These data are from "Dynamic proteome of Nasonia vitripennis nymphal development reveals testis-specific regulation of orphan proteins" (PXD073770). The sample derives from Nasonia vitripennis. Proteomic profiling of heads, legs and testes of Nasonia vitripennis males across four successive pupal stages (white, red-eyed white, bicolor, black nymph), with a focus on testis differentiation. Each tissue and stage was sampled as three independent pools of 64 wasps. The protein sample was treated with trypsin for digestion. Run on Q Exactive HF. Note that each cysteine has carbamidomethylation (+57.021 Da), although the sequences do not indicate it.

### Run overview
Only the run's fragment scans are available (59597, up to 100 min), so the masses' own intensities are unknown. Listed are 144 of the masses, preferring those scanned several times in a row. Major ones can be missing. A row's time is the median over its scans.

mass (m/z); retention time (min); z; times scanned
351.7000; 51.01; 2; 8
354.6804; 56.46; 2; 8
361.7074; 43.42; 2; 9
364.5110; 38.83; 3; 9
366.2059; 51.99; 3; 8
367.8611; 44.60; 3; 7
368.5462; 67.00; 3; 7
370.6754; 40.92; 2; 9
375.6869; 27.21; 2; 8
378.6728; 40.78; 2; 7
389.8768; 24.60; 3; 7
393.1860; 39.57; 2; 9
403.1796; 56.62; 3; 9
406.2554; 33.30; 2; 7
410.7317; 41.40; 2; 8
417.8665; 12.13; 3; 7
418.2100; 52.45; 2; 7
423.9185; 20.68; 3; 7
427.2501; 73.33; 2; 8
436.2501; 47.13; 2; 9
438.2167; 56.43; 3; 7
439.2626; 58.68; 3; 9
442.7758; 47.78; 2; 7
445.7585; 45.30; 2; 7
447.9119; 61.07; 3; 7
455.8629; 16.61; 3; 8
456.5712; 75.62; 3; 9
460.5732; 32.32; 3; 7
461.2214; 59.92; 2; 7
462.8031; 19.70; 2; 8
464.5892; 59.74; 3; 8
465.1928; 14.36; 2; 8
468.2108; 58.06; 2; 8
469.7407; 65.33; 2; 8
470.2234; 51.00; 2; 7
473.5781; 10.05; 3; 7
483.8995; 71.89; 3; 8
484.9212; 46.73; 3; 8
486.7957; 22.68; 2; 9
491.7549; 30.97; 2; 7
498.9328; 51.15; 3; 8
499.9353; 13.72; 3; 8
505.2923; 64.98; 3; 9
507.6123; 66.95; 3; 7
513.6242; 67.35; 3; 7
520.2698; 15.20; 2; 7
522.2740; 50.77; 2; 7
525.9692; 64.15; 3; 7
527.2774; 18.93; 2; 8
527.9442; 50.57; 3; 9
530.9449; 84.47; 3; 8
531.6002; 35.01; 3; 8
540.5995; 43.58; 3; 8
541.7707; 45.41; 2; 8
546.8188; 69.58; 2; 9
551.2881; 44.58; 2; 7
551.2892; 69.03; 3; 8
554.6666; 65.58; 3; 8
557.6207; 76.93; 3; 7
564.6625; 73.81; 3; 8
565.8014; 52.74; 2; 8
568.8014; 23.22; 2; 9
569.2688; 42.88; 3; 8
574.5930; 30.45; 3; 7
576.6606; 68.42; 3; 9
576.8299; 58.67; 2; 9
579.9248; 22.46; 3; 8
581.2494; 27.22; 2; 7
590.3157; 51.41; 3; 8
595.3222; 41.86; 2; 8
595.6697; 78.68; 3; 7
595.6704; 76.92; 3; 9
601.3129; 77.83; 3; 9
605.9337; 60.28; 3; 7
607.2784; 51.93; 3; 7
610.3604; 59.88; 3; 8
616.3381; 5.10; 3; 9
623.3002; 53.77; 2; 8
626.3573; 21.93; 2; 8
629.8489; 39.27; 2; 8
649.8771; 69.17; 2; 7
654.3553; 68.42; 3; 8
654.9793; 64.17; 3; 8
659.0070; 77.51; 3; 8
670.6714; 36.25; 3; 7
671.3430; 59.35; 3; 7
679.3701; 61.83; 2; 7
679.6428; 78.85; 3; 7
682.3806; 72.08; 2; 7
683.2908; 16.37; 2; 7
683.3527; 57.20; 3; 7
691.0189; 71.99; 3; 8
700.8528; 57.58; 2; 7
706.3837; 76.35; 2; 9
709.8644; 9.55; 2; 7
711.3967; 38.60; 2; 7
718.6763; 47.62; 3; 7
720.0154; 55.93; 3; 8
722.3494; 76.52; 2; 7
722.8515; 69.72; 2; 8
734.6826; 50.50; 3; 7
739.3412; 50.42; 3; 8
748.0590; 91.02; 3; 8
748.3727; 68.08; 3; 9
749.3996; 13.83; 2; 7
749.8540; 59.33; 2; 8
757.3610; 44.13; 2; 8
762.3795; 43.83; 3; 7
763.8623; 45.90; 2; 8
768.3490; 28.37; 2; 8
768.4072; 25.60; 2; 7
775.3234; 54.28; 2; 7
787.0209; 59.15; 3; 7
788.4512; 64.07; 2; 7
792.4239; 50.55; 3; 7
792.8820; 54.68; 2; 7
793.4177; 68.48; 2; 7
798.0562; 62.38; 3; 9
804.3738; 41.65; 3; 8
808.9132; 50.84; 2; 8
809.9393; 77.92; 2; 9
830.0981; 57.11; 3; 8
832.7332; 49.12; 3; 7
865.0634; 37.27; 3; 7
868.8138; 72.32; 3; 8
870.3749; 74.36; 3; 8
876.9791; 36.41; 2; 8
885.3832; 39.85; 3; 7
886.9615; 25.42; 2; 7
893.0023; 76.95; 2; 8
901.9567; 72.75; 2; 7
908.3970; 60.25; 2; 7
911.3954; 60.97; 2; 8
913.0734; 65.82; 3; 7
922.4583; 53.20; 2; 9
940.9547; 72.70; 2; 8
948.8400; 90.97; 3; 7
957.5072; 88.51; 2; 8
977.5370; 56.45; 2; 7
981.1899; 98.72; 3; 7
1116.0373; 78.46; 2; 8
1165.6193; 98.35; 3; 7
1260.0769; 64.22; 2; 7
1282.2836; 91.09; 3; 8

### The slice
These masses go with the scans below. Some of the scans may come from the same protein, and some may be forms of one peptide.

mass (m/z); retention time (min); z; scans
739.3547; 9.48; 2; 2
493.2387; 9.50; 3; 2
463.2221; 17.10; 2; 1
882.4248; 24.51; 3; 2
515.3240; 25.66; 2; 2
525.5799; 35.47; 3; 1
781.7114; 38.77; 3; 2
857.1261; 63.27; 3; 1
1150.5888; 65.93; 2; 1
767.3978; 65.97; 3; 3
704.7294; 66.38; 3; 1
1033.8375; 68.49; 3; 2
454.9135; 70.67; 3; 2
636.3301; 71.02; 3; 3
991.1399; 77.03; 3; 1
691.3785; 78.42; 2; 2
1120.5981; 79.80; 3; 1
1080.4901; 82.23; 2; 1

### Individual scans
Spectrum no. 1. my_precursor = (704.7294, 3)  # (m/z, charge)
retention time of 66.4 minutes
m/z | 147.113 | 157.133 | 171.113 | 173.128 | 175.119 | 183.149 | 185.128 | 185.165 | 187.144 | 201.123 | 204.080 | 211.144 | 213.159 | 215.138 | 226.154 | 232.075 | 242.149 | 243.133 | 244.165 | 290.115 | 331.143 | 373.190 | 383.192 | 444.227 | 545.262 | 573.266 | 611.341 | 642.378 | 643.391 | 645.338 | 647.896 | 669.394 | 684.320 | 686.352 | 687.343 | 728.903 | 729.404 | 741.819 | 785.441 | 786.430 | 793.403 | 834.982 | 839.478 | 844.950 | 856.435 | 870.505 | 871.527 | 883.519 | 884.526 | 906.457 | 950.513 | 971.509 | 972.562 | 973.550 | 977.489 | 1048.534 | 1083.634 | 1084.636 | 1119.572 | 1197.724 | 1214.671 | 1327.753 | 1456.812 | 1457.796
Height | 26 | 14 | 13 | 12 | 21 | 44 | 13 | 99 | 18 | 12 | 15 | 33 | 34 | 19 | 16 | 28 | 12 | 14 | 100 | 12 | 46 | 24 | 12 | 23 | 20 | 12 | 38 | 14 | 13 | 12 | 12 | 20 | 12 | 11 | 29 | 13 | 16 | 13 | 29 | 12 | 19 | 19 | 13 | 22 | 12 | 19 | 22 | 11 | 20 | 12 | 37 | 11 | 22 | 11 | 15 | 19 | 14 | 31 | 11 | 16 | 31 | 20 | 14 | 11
Call: VICAVLEINQTETGIKVPK (99%)
Protein: serine--tRNA ligase (100114394, A0A7M7G4X7)
Fragment matches: 147.113 [y1]; 185.165 [a2]; 213.159 [b2]; 226.154 [y2-H2O]; 244.165 [y2]; 331.143 [int(CAV)]; 373.190 [b3]; 444.227 [b4]; 728.903 [y13++]; 729.404 [y13++ iso1]; 785.441 [y14++]; 834.982 [y15++]; 870.505 [y16++]; 871.527 [y8]; 950.513 [y17++]; 972.562 [y9]; 1214.671 [y11]; 1327.753 [y12]

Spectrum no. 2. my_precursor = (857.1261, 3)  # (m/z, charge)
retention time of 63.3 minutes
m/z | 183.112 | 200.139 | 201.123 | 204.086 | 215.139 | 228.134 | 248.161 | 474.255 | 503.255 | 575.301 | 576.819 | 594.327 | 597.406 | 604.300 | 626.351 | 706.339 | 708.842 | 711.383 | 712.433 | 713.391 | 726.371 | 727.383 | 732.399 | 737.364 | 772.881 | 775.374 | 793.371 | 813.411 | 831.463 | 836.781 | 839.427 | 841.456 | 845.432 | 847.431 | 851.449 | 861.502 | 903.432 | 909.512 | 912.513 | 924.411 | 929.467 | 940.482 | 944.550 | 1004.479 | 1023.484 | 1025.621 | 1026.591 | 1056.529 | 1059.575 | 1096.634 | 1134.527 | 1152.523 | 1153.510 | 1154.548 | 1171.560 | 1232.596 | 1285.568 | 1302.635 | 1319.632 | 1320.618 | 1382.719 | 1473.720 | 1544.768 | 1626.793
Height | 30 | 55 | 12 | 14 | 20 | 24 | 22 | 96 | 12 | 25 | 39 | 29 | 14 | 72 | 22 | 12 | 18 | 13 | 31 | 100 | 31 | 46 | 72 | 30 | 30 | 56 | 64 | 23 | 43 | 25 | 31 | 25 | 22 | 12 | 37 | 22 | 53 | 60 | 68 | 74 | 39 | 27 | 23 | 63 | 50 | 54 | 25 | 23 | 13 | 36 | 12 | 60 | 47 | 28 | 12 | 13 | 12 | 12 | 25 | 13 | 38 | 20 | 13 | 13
Call: IRTLIDEAIAGNDQDLVKTEAQR (99%)
Protein: serine--tRNA ligase (100114394, A0A7M7G4X7)
Fragment matches: 503.255 [y4]; 594.327 [y10++]; 597.406 [b5]; 604.300 [y5]; 712.433 [b6]; 732.399 [y6]; 737.364 [y13++]; 772.881 [y14++]; 813.411 [b15++]; 831.463 [y7]; 851.449 [precursor-NH3+++]; 912.513 [b8]; 929.467 [y17++]; 944.550 [y8]; 1059.575 [y9]; 1096.634 [b10]; 1382.719 [b13]; 1473.720 [y13]; 1544.768 [y14]

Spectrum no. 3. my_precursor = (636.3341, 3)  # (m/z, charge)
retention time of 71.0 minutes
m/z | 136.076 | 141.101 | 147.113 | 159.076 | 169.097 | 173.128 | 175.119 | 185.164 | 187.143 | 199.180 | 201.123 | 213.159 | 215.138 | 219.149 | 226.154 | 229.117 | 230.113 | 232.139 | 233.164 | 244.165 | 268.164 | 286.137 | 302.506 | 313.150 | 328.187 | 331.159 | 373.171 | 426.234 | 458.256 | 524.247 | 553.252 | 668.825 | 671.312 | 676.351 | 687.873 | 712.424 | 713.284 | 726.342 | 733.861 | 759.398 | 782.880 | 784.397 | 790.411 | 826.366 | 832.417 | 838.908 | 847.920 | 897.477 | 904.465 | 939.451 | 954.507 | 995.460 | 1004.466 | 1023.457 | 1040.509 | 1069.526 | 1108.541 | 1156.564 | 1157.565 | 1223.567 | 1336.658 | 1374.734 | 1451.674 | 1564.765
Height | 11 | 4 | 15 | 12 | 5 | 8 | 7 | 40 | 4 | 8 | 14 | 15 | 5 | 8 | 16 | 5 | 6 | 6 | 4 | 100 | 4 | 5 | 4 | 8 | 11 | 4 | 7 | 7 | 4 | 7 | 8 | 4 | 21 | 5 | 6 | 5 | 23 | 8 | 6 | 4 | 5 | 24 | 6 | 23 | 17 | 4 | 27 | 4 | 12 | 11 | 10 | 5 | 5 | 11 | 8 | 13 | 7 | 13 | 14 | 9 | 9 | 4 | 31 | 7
Call: VLDLDLFREDKGFDPK (90%)
Protein: serine--tRNA ligase (100114394, A0A7M7G4X7)
Fragment matches: 147.113 [y1]; 185.164 [a2]; 213.159 [b2]; 226.154 [y2-H2O]; 244.165 [y2]; 328.187 [b3]; 373.171 [int(EDK)]; 676.351 [y11++]; 733.861 [y12++]; 790.411 [y13++]; 832.417 [b14++]; 838.908 [y14-H2O++]; 847.920 [y14++]; 904.465 [y15++]

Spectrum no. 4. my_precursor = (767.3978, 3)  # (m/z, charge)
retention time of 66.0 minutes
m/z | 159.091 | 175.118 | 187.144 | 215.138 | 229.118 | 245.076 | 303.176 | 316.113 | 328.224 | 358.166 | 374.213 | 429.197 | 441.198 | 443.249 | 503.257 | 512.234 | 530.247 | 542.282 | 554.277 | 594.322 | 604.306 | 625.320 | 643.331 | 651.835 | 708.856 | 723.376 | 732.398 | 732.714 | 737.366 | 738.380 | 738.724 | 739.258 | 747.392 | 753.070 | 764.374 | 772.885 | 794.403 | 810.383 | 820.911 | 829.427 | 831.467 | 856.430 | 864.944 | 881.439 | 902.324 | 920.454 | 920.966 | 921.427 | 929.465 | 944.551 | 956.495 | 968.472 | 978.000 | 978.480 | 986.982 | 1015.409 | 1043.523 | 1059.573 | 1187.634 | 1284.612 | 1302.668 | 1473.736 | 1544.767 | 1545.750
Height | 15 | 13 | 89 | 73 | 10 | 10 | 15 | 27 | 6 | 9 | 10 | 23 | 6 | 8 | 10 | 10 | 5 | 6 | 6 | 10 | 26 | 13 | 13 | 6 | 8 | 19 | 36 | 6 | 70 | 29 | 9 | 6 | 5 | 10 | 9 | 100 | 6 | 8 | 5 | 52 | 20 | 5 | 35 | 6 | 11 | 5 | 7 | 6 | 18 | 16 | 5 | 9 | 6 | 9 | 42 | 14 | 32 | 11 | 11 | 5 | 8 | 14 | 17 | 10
Relative to scan 2, the neutral mass is about 269.18 Da lighter. Shared peaks include that scan's y8, y9, y10++, y13, y13++, y14, y14++ and y17++. Moved by the same mass: scan 2's b5 to 328.224 (b3 here), b6 to 443.249 (b4 here), b8 to 643.331 (b6 here).
Call: TLIDEAIAGNDQDLVKTEAQR (99%)
Protein: serine--tRNA ligase (100114394, A0A7M7G4X7)
Fragment matches: 175.118 [y1]; 187.144 [a2]; 215.138 [b2]; 229.118 [int(ID)]; 245.076 [int(DE)]; 303.176 [y2]; 316.113 [int(DEA)]; 328.224 [b3]; 374.213 [y3]; 429.197 [int(IDEA)]; 443.249 [b4]; 503.257 [y4]; 554.277 [b5-H2O]; 594.322 [y10++]; 604.306 [y5]; 625.320 [b6-H2O]; 643.331 [b6]; 651.835 [y11++]; 708.856 [y12++]; 732.398 [y6]; 737.366 [y13++]; 764.374 [y14-NH3++]; 772.885 [y14++]; 820.911 [y15-NH3++]; 829.427 [y15++]; 831.467 [y7]; 856.430 [y16-NH3++]; 864.944 [y16++]; 920.454 [y17-H2O++]; 929.465 [y17++]; 944.551 [y8]; 986.982 [y18++]; 1043.523 [y19++]; 1059.573 [y9]; 1187.634 [y10]; 1302.668 [y11]; 1473.736 [y13]; 1544.767 [y14]

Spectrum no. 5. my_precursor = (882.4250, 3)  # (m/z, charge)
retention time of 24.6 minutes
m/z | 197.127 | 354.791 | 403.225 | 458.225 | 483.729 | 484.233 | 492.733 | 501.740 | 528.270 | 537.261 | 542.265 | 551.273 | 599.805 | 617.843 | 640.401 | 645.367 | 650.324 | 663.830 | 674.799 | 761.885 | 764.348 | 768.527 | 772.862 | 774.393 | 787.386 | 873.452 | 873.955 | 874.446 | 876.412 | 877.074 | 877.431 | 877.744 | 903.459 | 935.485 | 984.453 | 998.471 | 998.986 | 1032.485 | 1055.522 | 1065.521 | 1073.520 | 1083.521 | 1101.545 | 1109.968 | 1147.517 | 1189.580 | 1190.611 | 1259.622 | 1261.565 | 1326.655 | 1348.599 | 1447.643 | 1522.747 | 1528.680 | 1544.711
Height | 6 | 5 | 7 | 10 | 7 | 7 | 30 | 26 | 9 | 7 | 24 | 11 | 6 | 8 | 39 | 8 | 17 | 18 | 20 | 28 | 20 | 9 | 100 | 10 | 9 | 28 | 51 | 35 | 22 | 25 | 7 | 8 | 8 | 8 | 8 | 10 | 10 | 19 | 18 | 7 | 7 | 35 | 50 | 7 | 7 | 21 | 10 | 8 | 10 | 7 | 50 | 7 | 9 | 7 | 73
Call: EVGNHLHQSVPVSNDEEENKVER (99%)
Protein: serine--tRNA ligase (100114394, A0A7M7G4X7)
Fragment matches: 197.127 [int(VP)]; 403.225 [y3]; 458.225 [b8++]; 492.733 [b9-H2O++]; 501.740 [b9++]; 542.265 [b10-H2O++]; 551.273 [b10++]; 599.805 [b11++]; 645.367 [y5]; 650.324 [b6]; 674.799 [y11++]; 764.348 [y13-NH3++]; 772.862 [y13++]; 787.386 [b7]; 876.412 [precursor-H2O+++]; 903.459 [y7]; 984.453 [b9-H2O]; 998.471 [y17++]; 1032.485 [y8]; 1083.521 [b10-H2O]; 1101.545 [b10]; 1147.517 [y9]; 1261.565 [y10]; 1348.599 [y11]; 1447.643 [y12]; 1544.711 [y13]

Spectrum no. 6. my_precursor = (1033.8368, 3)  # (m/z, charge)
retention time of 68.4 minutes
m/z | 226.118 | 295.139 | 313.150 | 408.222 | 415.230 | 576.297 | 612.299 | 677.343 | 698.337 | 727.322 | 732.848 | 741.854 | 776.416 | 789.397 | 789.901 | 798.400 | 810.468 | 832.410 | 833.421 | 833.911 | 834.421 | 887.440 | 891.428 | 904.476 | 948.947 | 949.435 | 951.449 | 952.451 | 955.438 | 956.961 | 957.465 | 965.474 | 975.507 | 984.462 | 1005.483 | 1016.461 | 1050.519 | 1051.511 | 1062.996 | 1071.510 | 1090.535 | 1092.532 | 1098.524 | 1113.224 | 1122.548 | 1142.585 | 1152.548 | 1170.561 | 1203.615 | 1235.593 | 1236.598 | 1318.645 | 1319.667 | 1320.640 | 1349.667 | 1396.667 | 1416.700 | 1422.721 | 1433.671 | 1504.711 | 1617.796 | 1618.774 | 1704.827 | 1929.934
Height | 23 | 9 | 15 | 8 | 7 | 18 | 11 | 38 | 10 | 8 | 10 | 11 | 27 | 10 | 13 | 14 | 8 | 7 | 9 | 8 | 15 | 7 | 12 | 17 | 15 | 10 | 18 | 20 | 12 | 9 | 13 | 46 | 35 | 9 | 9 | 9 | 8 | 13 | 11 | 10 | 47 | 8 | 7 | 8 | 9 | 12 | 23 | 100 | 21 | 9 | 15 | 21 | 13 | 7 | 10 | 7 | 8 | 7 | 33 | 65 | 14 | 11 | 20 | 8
Call: KKEPVGDDDSVPQSIADDLDAQVTSDNLK (99%)
Protein: serine--tRNA ligase (100114394, A0A7M7G4X7)
Fragment matches: 226.118 [int(PQ)]; 295.139 [int(PQS-H2O)]; 313.150 [int(PQS)]; 576.297 [y5]; 612.299 [int(PQSIAD)]; 677.343 [y6]; 698.337 [b13++]; 732.848 [b14-H2O++]; 741.854 [b14++]; 776.416 [y7]; 789.397 [b15-H2O++]; 789.901 [b15-H2O++ iso1]; 798.400 [b15++]; 833.911 [b16++]; 887.440 [y8-NH3]; 891.428 [b17++]; 904.476 [y8]; 948.947 [b18++]; 956.961 [y18-NH3++]; 957.465 [y18-NH3++ iso1]; 965.474 [y18++]; 975.507 [y9]; 984.462 [b9]; 1005.483 [b19++]; 1062.996 [b20++]; 1090.535 [y10]; 1098.524 [b21++]; 1152.548 [b11-H2O]; 1170.561 [b11]; 1203.615 [y11]; 1318.645 [y12]; 1433.671 [y13]; 1504.711 [y14]; 1617.796 [y15]; 1704.827 [y16]; 1929.934 [y18]

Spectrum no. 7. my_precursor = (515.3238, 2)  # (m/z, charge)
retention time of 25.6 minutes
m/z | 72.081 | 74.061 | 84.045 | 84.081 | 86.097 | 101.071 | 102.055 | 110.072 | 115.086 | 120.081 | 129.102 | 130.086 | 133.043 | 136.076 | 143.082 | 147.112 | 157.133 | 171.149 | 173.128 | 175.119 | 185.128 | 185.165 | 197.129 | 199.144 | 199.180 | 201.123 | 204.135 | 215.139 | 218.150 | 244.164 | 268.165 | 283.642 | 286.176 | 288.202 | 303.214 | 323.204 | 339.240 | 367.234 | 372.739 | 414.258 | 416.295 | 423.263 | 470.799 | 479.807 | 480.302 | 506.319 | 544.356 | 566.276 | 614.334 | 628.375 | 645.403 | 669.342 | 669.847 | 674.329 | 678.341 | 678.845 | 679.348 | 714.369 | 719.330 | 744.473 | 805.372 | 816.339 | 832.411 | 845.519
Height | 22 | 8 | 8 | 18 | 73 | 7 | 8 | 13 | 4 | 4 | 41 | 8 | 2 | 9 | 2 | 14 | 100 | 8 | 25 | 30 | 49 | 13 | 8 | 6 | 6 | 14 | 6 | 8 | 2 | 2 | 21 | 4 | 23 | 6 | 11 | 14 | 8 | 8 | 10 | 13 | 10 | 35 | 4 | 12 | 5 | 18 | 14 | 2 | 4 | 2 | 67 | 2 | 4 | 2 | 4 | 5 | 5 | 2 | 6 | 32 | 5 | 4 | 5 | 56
Call: ALTVTQIKR (99%)
Protein: serine--tRNA ligase (100114394, A0A7M7G4X7)
Fragment matches: 72.081 [immonium V]; 74.061 [immonium T]; 84.045 [immonium Q-NH3]; 84.081 [immonium K-NH3]; 86.097 [immonium L/I]; 101.071 [immonium Q]; 157.133 [a2]; 173.128 [int(TV-CO)]; 175.119 [y1]; 185.128 [b2]; 197.129 [int(LT-H2O)]; 201.123 [int(TV)]; 215.139 [int(LT)]; 268.165 [b3-H2O]; 286.176 [b3]; 303.214 [y2]; 323.204 [y5++]; 367.234 [b4-H2O]; 372.739 [y6++]; 414.258 [y7-H2O++]; 416.295 [y3]; 423.263 [y7++]; 470.799 [y8-H2O++]; 479.807 [y8++]; 506.319 [precursor-H2O++]; 544.356 [y4]; 628.375 [y5-NH3]; 645.403 [y5]; 744.473 [y6]; 845.519 [y7]

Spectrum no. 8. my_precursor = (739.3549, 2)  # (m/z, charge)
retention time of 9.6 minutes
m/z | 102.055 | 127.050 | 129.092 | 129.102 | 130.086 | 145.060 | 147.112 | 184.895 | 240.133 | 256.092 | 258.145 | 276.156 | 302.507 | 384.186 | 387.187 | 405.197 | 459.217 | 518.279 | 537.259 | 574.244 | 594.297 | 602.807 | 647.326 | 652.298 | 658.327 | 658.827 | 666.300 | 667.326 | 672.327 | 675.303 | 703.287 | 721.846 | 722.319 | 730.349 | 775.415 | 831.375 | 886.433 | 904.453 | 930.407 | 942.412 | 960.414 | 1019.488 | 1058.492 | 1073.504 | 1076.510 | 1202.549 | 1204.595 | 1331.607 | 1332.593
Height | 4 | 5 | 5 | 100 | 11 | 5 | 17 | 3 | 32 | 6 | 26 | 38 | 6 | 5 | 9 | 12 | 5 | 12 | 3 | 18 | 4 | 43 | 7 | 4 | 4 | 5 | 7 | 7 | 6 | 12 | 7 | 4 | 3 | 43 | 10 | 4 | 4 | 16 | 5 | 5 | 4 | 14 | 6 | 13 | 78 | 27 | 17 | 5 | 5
Call: GSEKGDEKELEEK (99%)
Protein: serine--tRNA ligase (100114394, A0A7M7G4X7)
Fragment matches: 102.055 [immonium E]; 127.050 [b2-H2O]; 129.102 [y1-H2O]; 130.086 [y1-NH3]; 145.060 [b2]; 147.112 [y1]; 256.092 [b3-H2O]; 258.145 [y2-H2O]; 276.156 [y2]; 384.186 [b4-H2O]; 387.187 [y3-H2O]; 405.197 [y3]; 459.217 [b5]; 518.279 [y4]; 537.259 [b10++]; 574.244 [b6]; 594.297 [y10-NH3++]; 602.807 [y10++]; 647.326 [y5]; 658.327 [y11-H2O++]; 658.827 [y11-H2O++ iso1]; 666.300 [b12++]; 667.326 [y11++]; 703.287 [b7]; 730.349 [precursor-H2O++]; 775.415 [y6]; 831.375 [b8]; 904.453 [y7]; 942.412 [b9-H2O]; 960.414 [b9]; 1019.488 [y8]; 1058.492 [y9-H2O]; 1073.504 [b10]; 1076.510 [y9]; 1202.549 [b11]; 1204.595 [y10]; 1331.607 [b12]

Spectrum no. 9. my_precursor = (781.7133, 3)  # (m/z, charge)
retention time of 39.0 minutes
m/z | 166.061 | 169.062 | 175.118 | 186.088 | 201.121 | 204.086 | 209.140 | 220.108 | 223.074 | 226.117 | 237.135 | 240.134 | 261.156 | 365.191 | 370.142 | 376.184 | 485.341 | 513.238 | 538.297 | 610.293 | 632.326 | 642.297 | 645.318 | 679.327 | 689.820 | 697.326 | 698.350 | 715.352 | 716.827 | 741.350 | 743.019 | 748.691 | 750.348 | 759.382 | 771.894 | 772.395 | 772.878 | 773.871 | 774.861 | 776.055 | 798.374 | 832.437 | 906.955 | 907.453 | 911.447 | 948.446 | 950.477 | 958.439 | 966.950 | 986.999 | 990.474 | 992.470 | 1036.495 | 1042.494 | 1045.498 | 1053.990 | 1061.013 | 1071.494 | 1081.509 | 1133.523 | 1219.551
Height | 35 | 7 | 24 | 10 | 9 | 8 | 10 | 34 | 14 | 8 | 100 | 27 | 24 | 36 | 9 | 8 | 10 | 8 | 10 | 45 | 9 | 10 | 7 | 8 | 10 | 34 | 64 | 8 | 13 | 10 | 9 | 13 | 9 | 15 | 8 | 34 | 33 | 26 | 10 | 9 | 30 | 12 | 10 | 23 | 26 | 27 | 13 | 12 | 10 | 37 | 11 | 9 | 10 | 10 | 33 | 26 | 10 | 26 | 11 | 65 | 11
Call: VHQFEKVEQFCLTSPHDNK (99%)
Protein: serine--tRNA ligase (100114394, A0A7M7G4X7)
Fragment matches: 209.140 [a2]; 237.135 [b2]; 261.156 [y2]; 365.191 [b3]; 376.184 [y3]; 513.238 [y4]; 610.293 [y5]; 679.327 [y6-H2O]; 697.326 [y6]; 716.827 [b11++]; 748.691 [y18+++]; 798.374 [y7]; 906.955 [b15-H2O++]; 911.447 [y8]; 1045.498 [y17-NH3++]; 1053.990 [y17++]; 1071.494 [y9]

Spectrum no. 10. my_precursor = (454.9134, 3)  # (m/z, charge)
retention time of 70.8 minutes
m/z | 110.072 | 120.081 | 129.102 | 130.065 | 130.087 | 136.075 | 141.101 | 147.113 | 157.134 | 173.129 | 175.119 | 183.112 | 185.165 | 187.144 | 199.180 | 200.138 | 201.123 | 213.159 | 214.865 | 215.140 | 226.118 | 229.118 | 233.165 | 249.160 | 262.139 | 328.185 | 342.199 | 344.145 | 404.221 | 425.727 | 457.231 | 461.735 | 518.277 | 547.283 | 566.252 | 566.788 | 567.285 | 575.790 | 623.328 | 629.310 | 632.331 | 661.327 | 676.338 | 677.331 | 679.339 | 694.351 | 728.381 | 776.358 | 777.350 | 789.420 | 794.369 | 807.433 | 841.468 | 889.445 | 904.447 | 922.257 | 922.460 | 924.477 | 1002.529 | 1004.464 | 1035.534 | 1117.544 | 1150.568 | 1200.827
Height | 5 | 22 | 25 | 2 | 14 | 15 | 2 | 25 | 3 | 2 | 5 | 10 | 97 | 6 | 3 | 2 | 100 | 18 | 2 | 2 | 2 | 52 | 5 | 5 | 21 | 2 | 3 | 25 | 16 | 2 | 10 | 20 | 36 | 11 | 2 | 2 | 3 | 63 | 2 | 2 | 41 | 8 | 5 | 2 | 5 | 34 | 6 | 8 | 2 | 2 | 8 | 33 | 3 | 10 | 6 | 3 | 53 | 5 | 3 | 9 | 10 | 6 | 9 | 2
Against scan 3, this peptide measures about 544.26 Da lighter. Recurring here: scan 3's b2, b3 and y1. Moved by the same mass, divided by the ion's charge: scan 3's y11++ to 404.221 (y6++ here), y12++ to 461.735 (y7++ here), y13++ to 518.277 (y8++ here), y14++ to 575.790 (y9++ here), y15++ to 632.331 (y10++ here).
Call: VLDLDLFREDK (99%)
Protein: serine--tRNA ligase (100114394, A0A7M7G4X7)
Fragment matches: 120.081 [immonium F]; 129.102 [y1-H2O]; 130.087 [y1-NH3]; 147.113 [y1]; 185.165 [a2]; 201.123 [int(LD-CO)]; 213.159 [b2]; 229.118 [int(LD)]; 262.139 [y2]; 328.185 [b3]; 342.199 [int(LDL)]; 344.145 [int(DLD)]; 404.221 [y6++]; 457.231 [int(LDLD)]; 461.735 [y7++]; 518.277 [y8++]; 547.283 [y4]; 566.788 [y9-H2O++]; 575.790 [y9++]; 623.328 [y10-H2O++]; 632.331 [y10++]; 676.338 [y5-H2O]; 694.351 [y5]; 789.420 [y6-H2O]; 807.433 [y6]; 904.447 [y7-H2O]; 922.460 [y7]; 1150.568 [y9]

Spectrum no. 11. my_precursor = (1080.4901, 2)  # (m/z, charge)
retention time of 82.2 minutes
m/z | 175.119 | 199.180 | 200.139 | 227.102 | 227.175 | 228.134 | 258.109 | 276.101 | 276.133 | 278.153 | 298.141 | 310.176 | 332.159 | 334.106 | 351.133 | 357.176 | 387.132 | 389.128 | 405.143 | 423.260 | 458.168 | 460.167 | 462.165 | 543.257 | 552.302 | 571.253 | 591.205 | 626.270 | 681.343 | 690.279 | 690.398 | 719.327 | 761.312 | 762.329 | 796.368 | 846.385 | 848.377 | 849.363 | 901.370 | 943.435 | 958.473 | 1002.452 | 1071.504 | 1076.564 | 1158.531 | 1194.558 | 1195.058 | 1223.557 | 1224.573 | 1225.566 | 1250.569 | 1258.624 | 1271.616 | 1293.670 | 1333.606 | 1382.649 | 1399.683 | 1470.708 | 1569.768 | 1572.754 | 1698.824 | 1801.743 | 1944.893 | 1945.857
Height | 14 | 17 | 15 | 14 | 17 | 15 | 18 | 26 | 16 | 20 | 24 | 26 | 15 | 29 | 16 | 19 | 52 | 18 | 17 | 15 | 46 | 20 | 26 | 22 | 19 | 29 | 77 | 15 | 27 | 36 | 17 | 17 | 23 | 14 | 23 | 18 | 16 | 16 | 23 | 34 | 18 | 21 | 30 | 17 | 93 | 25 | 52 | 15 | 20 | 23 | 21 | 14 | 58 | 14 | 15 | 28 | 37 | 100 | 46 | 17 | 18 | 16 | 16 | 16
Call: DAM[Oxidation]QEVAQLSQFDEELYK (99%)
Protein: serine--tRNA ligase (100114394, A0A7M7G4X7)
Fragment matches: 258.109 [int(QE)]; 276.101 [int(M[Oxidation]Q)]; 276.133 [int(QF)]; 310.176 [y2]; 334.106 [b3]; 357.176 [int(QEV)]; 387.132 [int(M[Oxidation]QE-H2O)]; 405.143 [int(M[Oxidation]QE)]; 423.260 [y3]; 462.165 [b4]; 552.302 [y4]; 571.253 [y9-NH3++]; 591.205 [b5]; 681.343 [y5]; 690.279 [b6]; 761.312 [b7]; 796.368 [y6]; 943.435 [y7]; 1002.452 [b9]; 1071.504 [y8]; 1158.531 [y9]; 1271.616 [y10]; 1382.649 [y11-NH3]; 1399.683 [y11]; 1470.708 [y12]; 1569.768 [y13]; 1698.824 [y14]

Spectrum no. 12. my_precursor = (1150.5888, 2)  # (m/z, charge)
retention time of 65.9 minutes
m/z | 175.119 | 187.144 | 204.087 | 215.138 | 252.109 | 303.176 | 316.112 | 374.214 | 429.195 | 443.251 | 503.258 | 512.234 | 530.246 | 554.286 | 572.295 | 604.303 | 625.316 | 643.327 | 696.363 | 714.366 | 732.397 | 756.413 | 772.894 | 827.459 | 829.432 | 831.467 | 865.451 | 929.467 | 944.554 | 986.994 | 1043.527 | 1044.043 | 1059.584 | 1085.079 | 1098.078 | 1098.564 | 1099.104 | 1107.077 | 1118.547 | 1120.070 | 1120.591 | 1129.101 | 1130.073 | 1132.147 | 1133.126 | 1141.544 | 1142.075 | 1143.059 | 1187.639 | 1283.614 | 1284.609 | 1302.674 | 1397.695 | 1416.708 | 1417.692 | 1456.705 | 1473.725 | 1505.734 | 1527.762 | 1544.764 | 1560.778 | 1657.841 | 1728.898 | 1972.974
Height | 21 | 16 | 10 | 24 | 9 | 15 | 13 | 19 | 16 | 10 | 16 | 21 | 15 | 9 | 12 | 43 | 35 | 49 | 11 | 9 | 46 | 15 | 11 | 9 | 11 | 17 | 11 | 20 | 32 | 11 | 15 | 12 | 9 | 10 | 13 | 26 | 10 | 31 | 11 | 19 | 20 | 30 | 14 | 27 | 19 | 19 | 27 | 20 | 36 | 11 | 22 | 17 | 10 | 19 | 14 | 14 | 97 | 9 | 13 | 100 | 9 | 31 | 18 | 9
Same neutral mass as scan 4, at another charge and at about the same time. Shared peaks include scan 4's y11, y13, y14, y14++, y15++, y17++, y18++ and y19++.
Call: TLIDEAIAGNDQDLVKTEAQR (99%)
Protein: serine--tRNA ligase (100114394, A0A7M7G4X7)
Fragment matches: 175.119 [y1]; 187.144 [a2]; 215.138 [b2]; 303.176 [y2]; 316.112 [int(DEA)]; 374.214 [y3]; 429.195 [int(IDEA)]; 443.251 [b4]; 503.258 [y4]; 554.286 [b5-H2O]; 572.295 [b5]; 604.303 [y5]; 625.316 [b6-H2O]; 643.327 [b6]; 732.397 [y6]; 756.413 [b7]; 772.894 [y14++]; 827.459 [b8]; 829.432 [y15++]; 831.467 [y7]; 929.467 [y17++]; 944.554 [y8]; 986.994 [y18++]; 1043.527 [y19++]; 1059.584 [y9]; 1142.075 [precursor-NH3++]; 1187.639 [y10]; 1302.674 [y11]; 1416.708 [y12]; 1456.705 [y13-NH3]; 1473.725 [y13]; 1527.762 [y14-NH3]; 1544.764 [y14]; 1657.841 [y15]; 1728.898 [y16]; 1972.974 [y18]

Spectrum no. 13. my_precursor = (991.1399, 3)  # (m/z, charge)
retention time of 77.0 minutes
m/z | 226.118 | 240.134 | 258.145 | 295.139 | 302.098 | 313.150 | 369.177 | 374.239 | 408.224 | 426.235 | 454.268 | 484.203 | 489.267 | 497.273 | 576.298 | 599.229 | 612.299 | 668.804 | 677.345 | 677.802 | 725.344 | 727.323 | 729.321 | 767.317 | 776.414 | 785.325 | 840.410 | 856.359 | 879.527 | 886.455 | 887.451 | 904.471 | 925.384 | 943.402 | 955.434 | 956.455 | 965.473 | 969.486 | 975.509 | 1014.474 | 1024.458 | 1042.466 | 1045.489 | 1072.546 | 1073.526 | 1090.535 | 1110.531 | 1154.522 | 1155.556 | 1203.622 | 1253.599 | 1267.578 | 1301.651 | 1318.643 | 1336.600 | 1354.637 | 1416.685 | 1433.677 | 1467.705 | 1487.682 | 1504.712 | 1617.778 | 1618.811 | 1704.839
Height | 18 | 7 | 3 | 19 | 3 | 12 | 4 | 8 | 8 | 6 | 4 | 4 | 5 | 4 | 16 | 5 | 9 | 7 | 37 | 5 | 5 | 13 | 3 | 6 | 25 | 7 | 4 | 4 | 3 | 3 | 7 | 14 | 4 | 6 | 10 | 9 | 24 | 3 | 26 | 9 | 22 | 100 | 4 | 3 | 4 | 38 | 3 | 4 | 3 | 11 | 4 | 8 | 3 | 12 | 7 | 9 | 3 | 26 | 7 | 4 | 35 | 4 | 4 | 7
Compared with scan 6, this peptide measures about 128.09 Da lighter. The peaks in common include scan 6's y10, y11, y12, y13, y14, y15, y16 and y18++. Shifted by that mass, divided by the ion's charge: that scan's b9 to 856.359 (b8 here), b11 to 1042.466 (b10 here), b14++ to 677.802 (b13++ here).
Call: KEPVGDDDSVPQSIADDLDAQVTSDNLK (99%)
Protein: serine--tRNA ligase (100114394, A0A7M7G4X7)
Fragment matches: 226.118 [int(PQ)]; 240.134 [b2-H2O]; 258.145 [b2]; 295.139 [int(PQS-H2O)]; 302.098 [int(ADD)]; 313.150 [int(PQS)]; 369.177 [int(PVGD)]; 374.239 [y3]; 426.235 [int(PQSI)]; 454.268 [b4]; 484.203 [int(PVGDD)]; 489.267 [y4]; 497.273 [int(PQSIA)]; 576.298 [y5]; 599.229 [int(PVGDDD)]; 612.299 [int(PQSIAD)]; 668.804 [b13-H2O++]; 677.345 [y6]; 677.802 [b13++]; 725.344 [b14-H2O++]; 776.414 [y7]; 856.359 [b8]; 886.455 [y8-H2O]; 887.451 [y8-NH3]; 904.471 [y8]; 925.384 [b9-H2O]; 943.402 [b9]; 965.473 [y18++]; 975.509 [y9]; 1014.474 [a10]; 1024.458 [b10-H2O]; 1042.466 [b10]; 1090.535 [y10]; 1203.622 [y11]; 1267.578 [b12]; 1318.643 [y12]; 1336.600 [b13-H2O]; 1433.677 [y13]; 1467.705 [b14]; 1487.682 [y14-NH3]; 1504.712 [y14]; 1617.778 [y15]; 1704.839 [y16]

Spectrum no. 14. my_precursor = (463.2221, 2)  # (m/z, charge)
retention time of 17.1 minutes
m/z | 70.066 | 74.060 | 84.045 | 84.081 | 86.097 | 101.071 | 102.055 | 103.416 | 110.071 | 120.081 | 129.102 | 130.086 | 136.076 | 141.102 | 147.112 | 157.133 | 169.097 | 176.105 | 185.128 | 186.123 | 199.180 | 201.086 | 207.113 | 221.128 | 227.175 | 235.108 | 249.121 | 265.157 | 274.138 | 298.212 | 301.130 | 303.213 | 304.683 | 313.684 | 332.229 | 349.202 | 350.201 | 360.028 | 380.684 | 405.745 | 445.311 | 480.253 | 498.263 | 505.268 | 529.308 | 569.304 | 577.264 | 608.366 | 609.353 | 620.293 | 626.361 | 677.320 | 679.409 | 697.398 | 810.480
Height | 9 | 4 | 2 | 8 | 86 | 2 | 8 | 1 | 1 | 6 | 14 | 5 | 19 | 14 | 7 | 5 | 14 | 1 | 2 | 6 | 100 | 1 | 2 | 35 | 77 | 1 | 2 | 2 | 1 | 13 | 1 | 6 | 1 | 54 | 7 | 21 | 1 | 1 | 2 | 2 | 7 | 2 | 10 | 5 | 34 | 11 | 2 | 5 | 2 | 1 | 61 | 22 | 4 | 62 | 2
Call: TFGDTTQR (50%); alternatively something unlisted (50%)
Protein: serine--tRNA ligase (100114394, A0A7M7G4X7), if the peptide is right
Fragment matches: 74.060 [a1]; 84.045 [immonium Q-NH3]; 101.071 [immonium Q]; 120.081 [immonium F]; 221.128 [a2]; 249.121 [b2]; 505.268 [y4]; 620.293 [y5]; 677.320 [y6]

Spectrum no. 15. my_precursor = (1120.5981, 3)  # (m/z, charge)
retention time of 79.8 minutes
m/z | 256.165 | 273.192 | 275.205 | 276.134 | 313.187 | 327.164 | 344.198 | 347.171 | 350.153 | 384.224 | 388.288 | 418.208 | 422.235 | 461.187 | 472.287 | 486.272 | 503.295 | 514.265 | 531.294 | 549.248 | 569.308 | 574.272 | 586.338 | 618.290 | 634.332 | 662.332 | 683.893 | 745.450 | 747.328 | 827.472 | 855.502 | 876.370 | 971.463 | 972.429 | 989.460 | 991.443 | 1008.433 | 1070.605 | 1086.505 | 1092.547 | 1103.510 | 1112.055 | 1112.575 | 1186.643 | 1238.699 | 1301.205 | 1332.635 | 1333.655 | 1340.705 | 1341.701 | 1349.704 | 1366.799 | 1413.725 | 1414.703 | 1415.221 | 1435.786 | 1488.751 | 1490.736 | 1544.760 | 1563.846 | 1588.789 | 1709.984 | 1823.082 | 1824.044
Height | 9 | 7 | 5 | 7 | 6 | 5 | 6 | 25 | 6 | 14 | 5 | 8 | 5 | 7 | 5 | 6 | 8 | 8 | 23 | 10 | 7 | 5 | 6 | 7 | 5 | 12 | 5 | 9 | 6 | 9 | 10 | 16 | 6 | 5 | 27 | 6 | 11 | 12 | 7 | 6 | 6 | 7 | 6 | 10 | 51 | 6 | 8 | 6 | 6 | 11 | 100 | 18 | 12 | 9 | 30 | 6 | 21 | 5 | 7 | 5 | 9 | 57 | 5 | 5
Call: AIAQFMPTQYQEEIPFVKPAPIDEVEIKK (90%)
Protein: serine--tRNA ligase (100114394, A0A7M7G4X7)
Fragment matches: 256.165 [b3]; 275.205 [y2]; 276.134 [int(QF)]; 313.187 [int(IAQ)]; 327.164 [int(PTQ)]; 344.198 [int(PFV)]; 347.171 [int(AQF)]; 384.224 [b4]; 388.288 [y3]; 503.295 [a5]; 514.265 [b5-NH3]; 531.294 [b5]; 618.290 [int(PTQYQ)]; 662.332 [b6]; 683.893 [y12++]; 745.450 [y6]; 747.328 [int(PTQYQE)]; 855.502 [y15++]; 971.463 [b9-NH3]; 1070.605 [y9]; 1186.643 [y20++]; 1238.699 [y11]; 1301.205 [y22++]; 1340.705 [y23-H2O++]; 1349.704 [y23++]; 1366.799 [y12]; 1413.725 [b25-NH3++]; 1415.221 [y24++]; 1488.751 [y25++]; 1709.984 [y15]; 1823.082 [y16]

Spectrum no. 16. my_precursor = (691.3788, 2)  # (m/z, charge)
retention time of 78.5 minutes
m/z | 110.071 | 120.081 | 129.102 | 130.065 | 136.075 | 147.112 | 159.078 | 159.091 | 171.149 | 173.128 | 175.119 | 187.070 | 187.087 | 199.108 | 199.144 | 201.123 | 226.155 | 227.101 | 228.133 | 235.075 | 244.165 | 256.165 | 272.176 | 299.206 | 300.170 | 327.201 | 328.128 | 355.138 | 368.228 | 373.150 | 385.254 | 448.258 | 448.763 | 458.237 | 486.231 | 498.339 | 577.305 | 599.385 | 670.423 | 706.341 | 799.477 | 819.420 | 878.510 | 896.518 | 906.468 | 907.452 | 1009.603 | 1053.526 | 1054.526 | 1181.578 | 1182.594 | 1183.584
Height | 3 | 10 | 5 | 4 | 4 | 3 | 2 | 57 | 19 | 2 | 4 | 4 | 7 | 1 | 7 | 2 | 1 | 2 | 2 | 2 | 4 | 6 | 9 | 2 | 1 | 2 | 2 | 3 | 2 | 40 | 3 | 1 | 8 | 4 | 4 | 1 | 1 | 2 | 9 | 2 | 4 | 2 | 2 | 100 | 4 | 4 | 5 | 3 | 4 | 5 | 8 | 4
Call: GEWIPEATLPIR (99%)
Protein: serine--tRNA ligase (100114394, A0A7M7G4X7)
Fragment matches: 159.078 [a2]; 159.091 [immonium W]; 175.119 [y1]; 187.070 [b2]; 199.108 [int(PE-CO)]; 227.101 [int(PE)]; 272.176 [int(WI-CO)]; 300.170 [int(WI)]; 327.201 [y6-NH3++]; 355.138 [b3-H2O]; 368.228 [y3-NH3]; 373.150 [b3]; 385.254 [y3]; 448.763 [y8++]; 458.237 [a4]; 486.231 [b4]; 498.339 [y4]; 599.385 [y5]; 670.423 [y6]; 878.510 [y8-H2O]; 896.518 [y8]; 1009.603 [y9]

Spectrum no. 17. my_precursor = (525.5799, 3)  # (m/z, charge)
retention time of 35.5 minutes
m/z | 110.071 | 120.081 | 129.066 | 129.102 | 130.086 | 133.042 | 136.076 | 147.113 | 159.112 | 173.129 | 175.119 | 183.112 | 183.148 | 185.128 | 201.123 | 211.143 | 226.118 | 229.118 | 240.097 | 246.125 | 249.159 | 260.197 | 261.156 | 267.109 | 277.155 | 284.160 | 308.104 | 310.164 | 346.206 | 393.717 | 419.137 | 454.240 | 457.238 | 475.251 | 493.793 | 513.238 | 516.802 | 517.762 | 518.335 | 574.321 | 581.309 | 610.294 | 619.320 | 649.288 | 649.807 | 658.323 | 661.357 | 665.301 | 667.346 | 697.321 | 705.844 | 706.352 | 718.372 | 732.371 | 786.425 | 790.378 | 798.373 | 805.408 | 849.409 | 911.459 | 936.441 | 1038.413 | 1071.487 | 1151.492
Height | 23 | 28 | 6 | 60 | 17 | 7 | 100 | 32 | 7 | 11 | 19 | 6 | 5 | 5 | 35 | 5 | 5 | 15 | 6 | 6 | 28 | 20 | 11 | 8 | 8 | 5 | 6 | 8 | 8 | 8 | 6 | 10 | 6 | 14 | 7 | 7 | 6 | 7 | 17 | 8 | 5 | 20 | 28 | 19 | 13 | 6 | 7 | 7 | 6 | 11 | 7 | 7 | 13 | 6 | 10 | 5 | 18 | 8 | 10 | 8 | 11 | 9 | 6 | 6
Compared with scan 9, the neutral mass is about 768.40 Da lighter. Shared peaks include that scan's y2, y4, y5, y6, y7, y8 and y9.
Call: VEQFCLTSPHDNK (99%)
Protein: serine--tRNA ligase (100114394, A0A7M7G4X7)
Fragment matches: 110.071 [immonium H]; 120.081 [immonium F]; 129.102 [y1-H2O]; 130.086 [y1-NH3]; 133.042 [immonium C(cam)]; 147.113 [y1]; 201.123 [a2]; 229.118 [b2]; 261.156 [y2]; 513.238 [y4]; 610.294 [y5]; 665.301 [y11-NH3++]; 697.321 [y6]; 798.373 [y7]; 911.459 [y8]; 1071.487 [y9]
Probably co-isolated: KLYIYSSGSVEAQK (3+, m/z 524.95): 346.206 [y3]; 475.251 [y4]; 518.335 [b4]; 574.321 [y5]; 718.372 [y7]; 805.408 [y8]

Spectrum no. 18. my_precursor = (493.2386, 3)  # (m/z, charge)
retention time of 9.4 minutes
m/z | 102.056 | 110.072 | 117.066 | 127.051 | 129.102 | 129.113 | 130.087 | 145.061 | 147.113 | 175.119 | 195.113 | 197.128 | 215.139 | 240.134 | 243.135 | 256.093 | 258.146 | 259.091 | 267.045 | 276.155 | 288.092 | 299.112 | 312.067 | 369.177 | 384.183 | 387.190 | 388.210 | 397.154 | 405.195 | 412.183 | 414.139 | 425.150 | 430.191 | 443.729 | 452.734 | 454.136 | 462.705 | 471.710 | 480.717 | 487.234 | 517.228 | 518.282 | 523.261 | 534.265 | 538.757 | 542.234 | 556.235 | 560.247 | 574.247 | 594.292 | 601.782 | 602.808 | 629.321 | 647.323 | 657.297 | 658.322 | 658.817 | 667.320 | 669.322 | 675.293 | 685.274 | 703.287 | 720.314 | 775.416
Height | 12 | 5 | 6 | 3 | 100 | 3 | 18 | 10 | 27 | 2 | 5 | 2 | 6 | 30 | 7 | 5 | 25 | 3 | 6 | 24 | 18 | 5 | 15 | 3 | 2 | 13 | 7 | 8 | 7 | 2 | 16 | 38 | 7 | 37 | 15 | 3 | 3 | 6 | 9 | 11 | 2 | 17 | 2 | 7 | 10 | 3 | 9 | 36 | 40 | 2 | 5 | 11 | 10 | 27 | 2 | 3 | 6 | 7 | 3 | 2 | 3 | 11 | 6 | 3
The same neutral mass as scan 8, at another charge and at about the same time. The peaks in common include scan 8's y1, y2, y3, y4, y5, y6, y10++ and y11++.
Call: GSEKGDEKELEEK (99%)
Protein: serine--tRNA ligase (100114394, A0A7M7G4X7)
Fragment matches: 102.056 [immonium E]; 117.066 [a2]; 127.051 [b2-H2O]; 129.102 [y1-H2O]; 130.087 [y1-NH3]; 145.061 [b2]; 147.113 [y1]; 215.139 [int(EL-CO)]; 243.135 [int(EL)]; 256.093 [b3-H2O]; 258.146 [y2-H2O]; 259.091 [int(EE)]; 276.155 [y2]; 384.183 [b4-H2O]; 387.190 [y3-H2O]; 388.210 [y6++]; 405.195 [y3]; 430.191 [int(EKGD)]; 443.729 [y7-H2O++]; 452.734 [y7++]; 471.710 [b9-H2O++]; 480.717 [b9++]; 487.234 [precursor-H2O+++]; 518.282 [y4]; 538.757 [y9++]; 556.235 [b6-H2O]; 574.247 [b6]; 594.292 [y10-NH3++]; 601.782 [b11++]; 602.808 [y10++]; 629.321 [y5-H2O]; 647.323 [y5]; 657.297 [b12-H2O++]; 658.322 [y11-H2O++]; 658.817 [y11-NH3++]; 667.320 [y11++]; 675.293 [a7]; 685.274 [b7-H2O]; 703.287 [b7]; 775.416 [y6]

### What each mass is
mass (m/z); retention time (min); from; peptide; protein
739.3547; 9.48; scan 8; GSEKGDEKELEEK; serine--tRNA ligase (A0A7M7G4X7)
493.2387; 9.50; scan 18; GSEKGDEKELEEK; serine--tRNA ligase (A0A7M7G4X7)
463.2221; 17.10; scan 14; TFGDTTQR (only a guess); serine--tRNA ligase (A0A7M7G4X7), if the peptide is right
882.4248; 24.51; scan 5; EVGNHLHQSVPVSNDEEENKVER; serine--tRNA ligase (A0A7M7G4X7)
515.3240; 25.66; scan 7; ALTVTQIKR; serine--tRNA ligase (A0A7M7G4X7)
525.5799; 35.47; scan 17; VEQFCLTSPHDNK; serine--tRNA ligase (A0A7M7G4X7)
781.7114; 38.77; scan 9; VHQFEKVEQFCLTSPHDNK; serine--tRNA ligase (A0A7M7G4X7)
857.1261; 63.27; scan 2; IRTLIDEAIAGNDQDLVKTEAQR; serine--tRNA ligase (A0A7M7G4X7)
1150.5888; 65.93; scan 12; TLIDEAIAGNDQDLVKTEAQR; serine--tRNA ligase (A0A7M7G4X7)
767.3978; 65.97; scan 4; TLIDEAIAGNDQDLVKTEAQR; serine--tRNA ligase (A0A7M7G4X7)
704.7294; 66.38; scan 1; VICAVLEINQTETGIKVPK; serine--tRNA ligase (A0A7M7G4X7)
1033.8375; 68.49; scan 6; KKEPVGDDDSVPQSIADDLDAQVTSDNLK; serine--tRNA ligase (A0A7M7G4X7)
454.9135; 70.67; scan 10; VLDLDLFREDK; serine--tRNA ligase (A0A7M7G4X7)
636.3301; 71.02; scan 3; VLDLDLFREDKGFDPK; serine--tRNA ligase (A0A7M7G4X7)
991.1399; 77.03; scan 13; KEPVGDDDSVPQSIADDLDAQVTSDNLK; serine--tRNA ligase (A0A7M7G4X7)
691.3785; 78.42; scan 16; GEWIPEATLPIR; serine--tRNA ligase (A0A7M7G4X7)
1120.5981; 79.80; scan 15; AIAQFMPTQYQEEIPFVKPAPIDEVEIKK; serine--tRNA ligase (A0A7M7G4X7)
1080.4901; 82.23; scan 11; DAM[Oxidation]QEVAQLSQFDEELYK; serine--tRNA ligase (A0A7M7G4X7)

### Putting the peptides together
- Scans 1, 2, 3, 4, 5, 6, 7, 8, 9, 10, 11, 12, 13, 15, 16, 17 and 18: 15 peptides of serine--tRNA ligase (100114394, A0A7M7G4X7). These scans cover residues 2-17, 70-130, 136-158, 233-250, 255-267, 283-294, 319-337 and 437-484 of its 494 residues. Scan 14 may belong here too.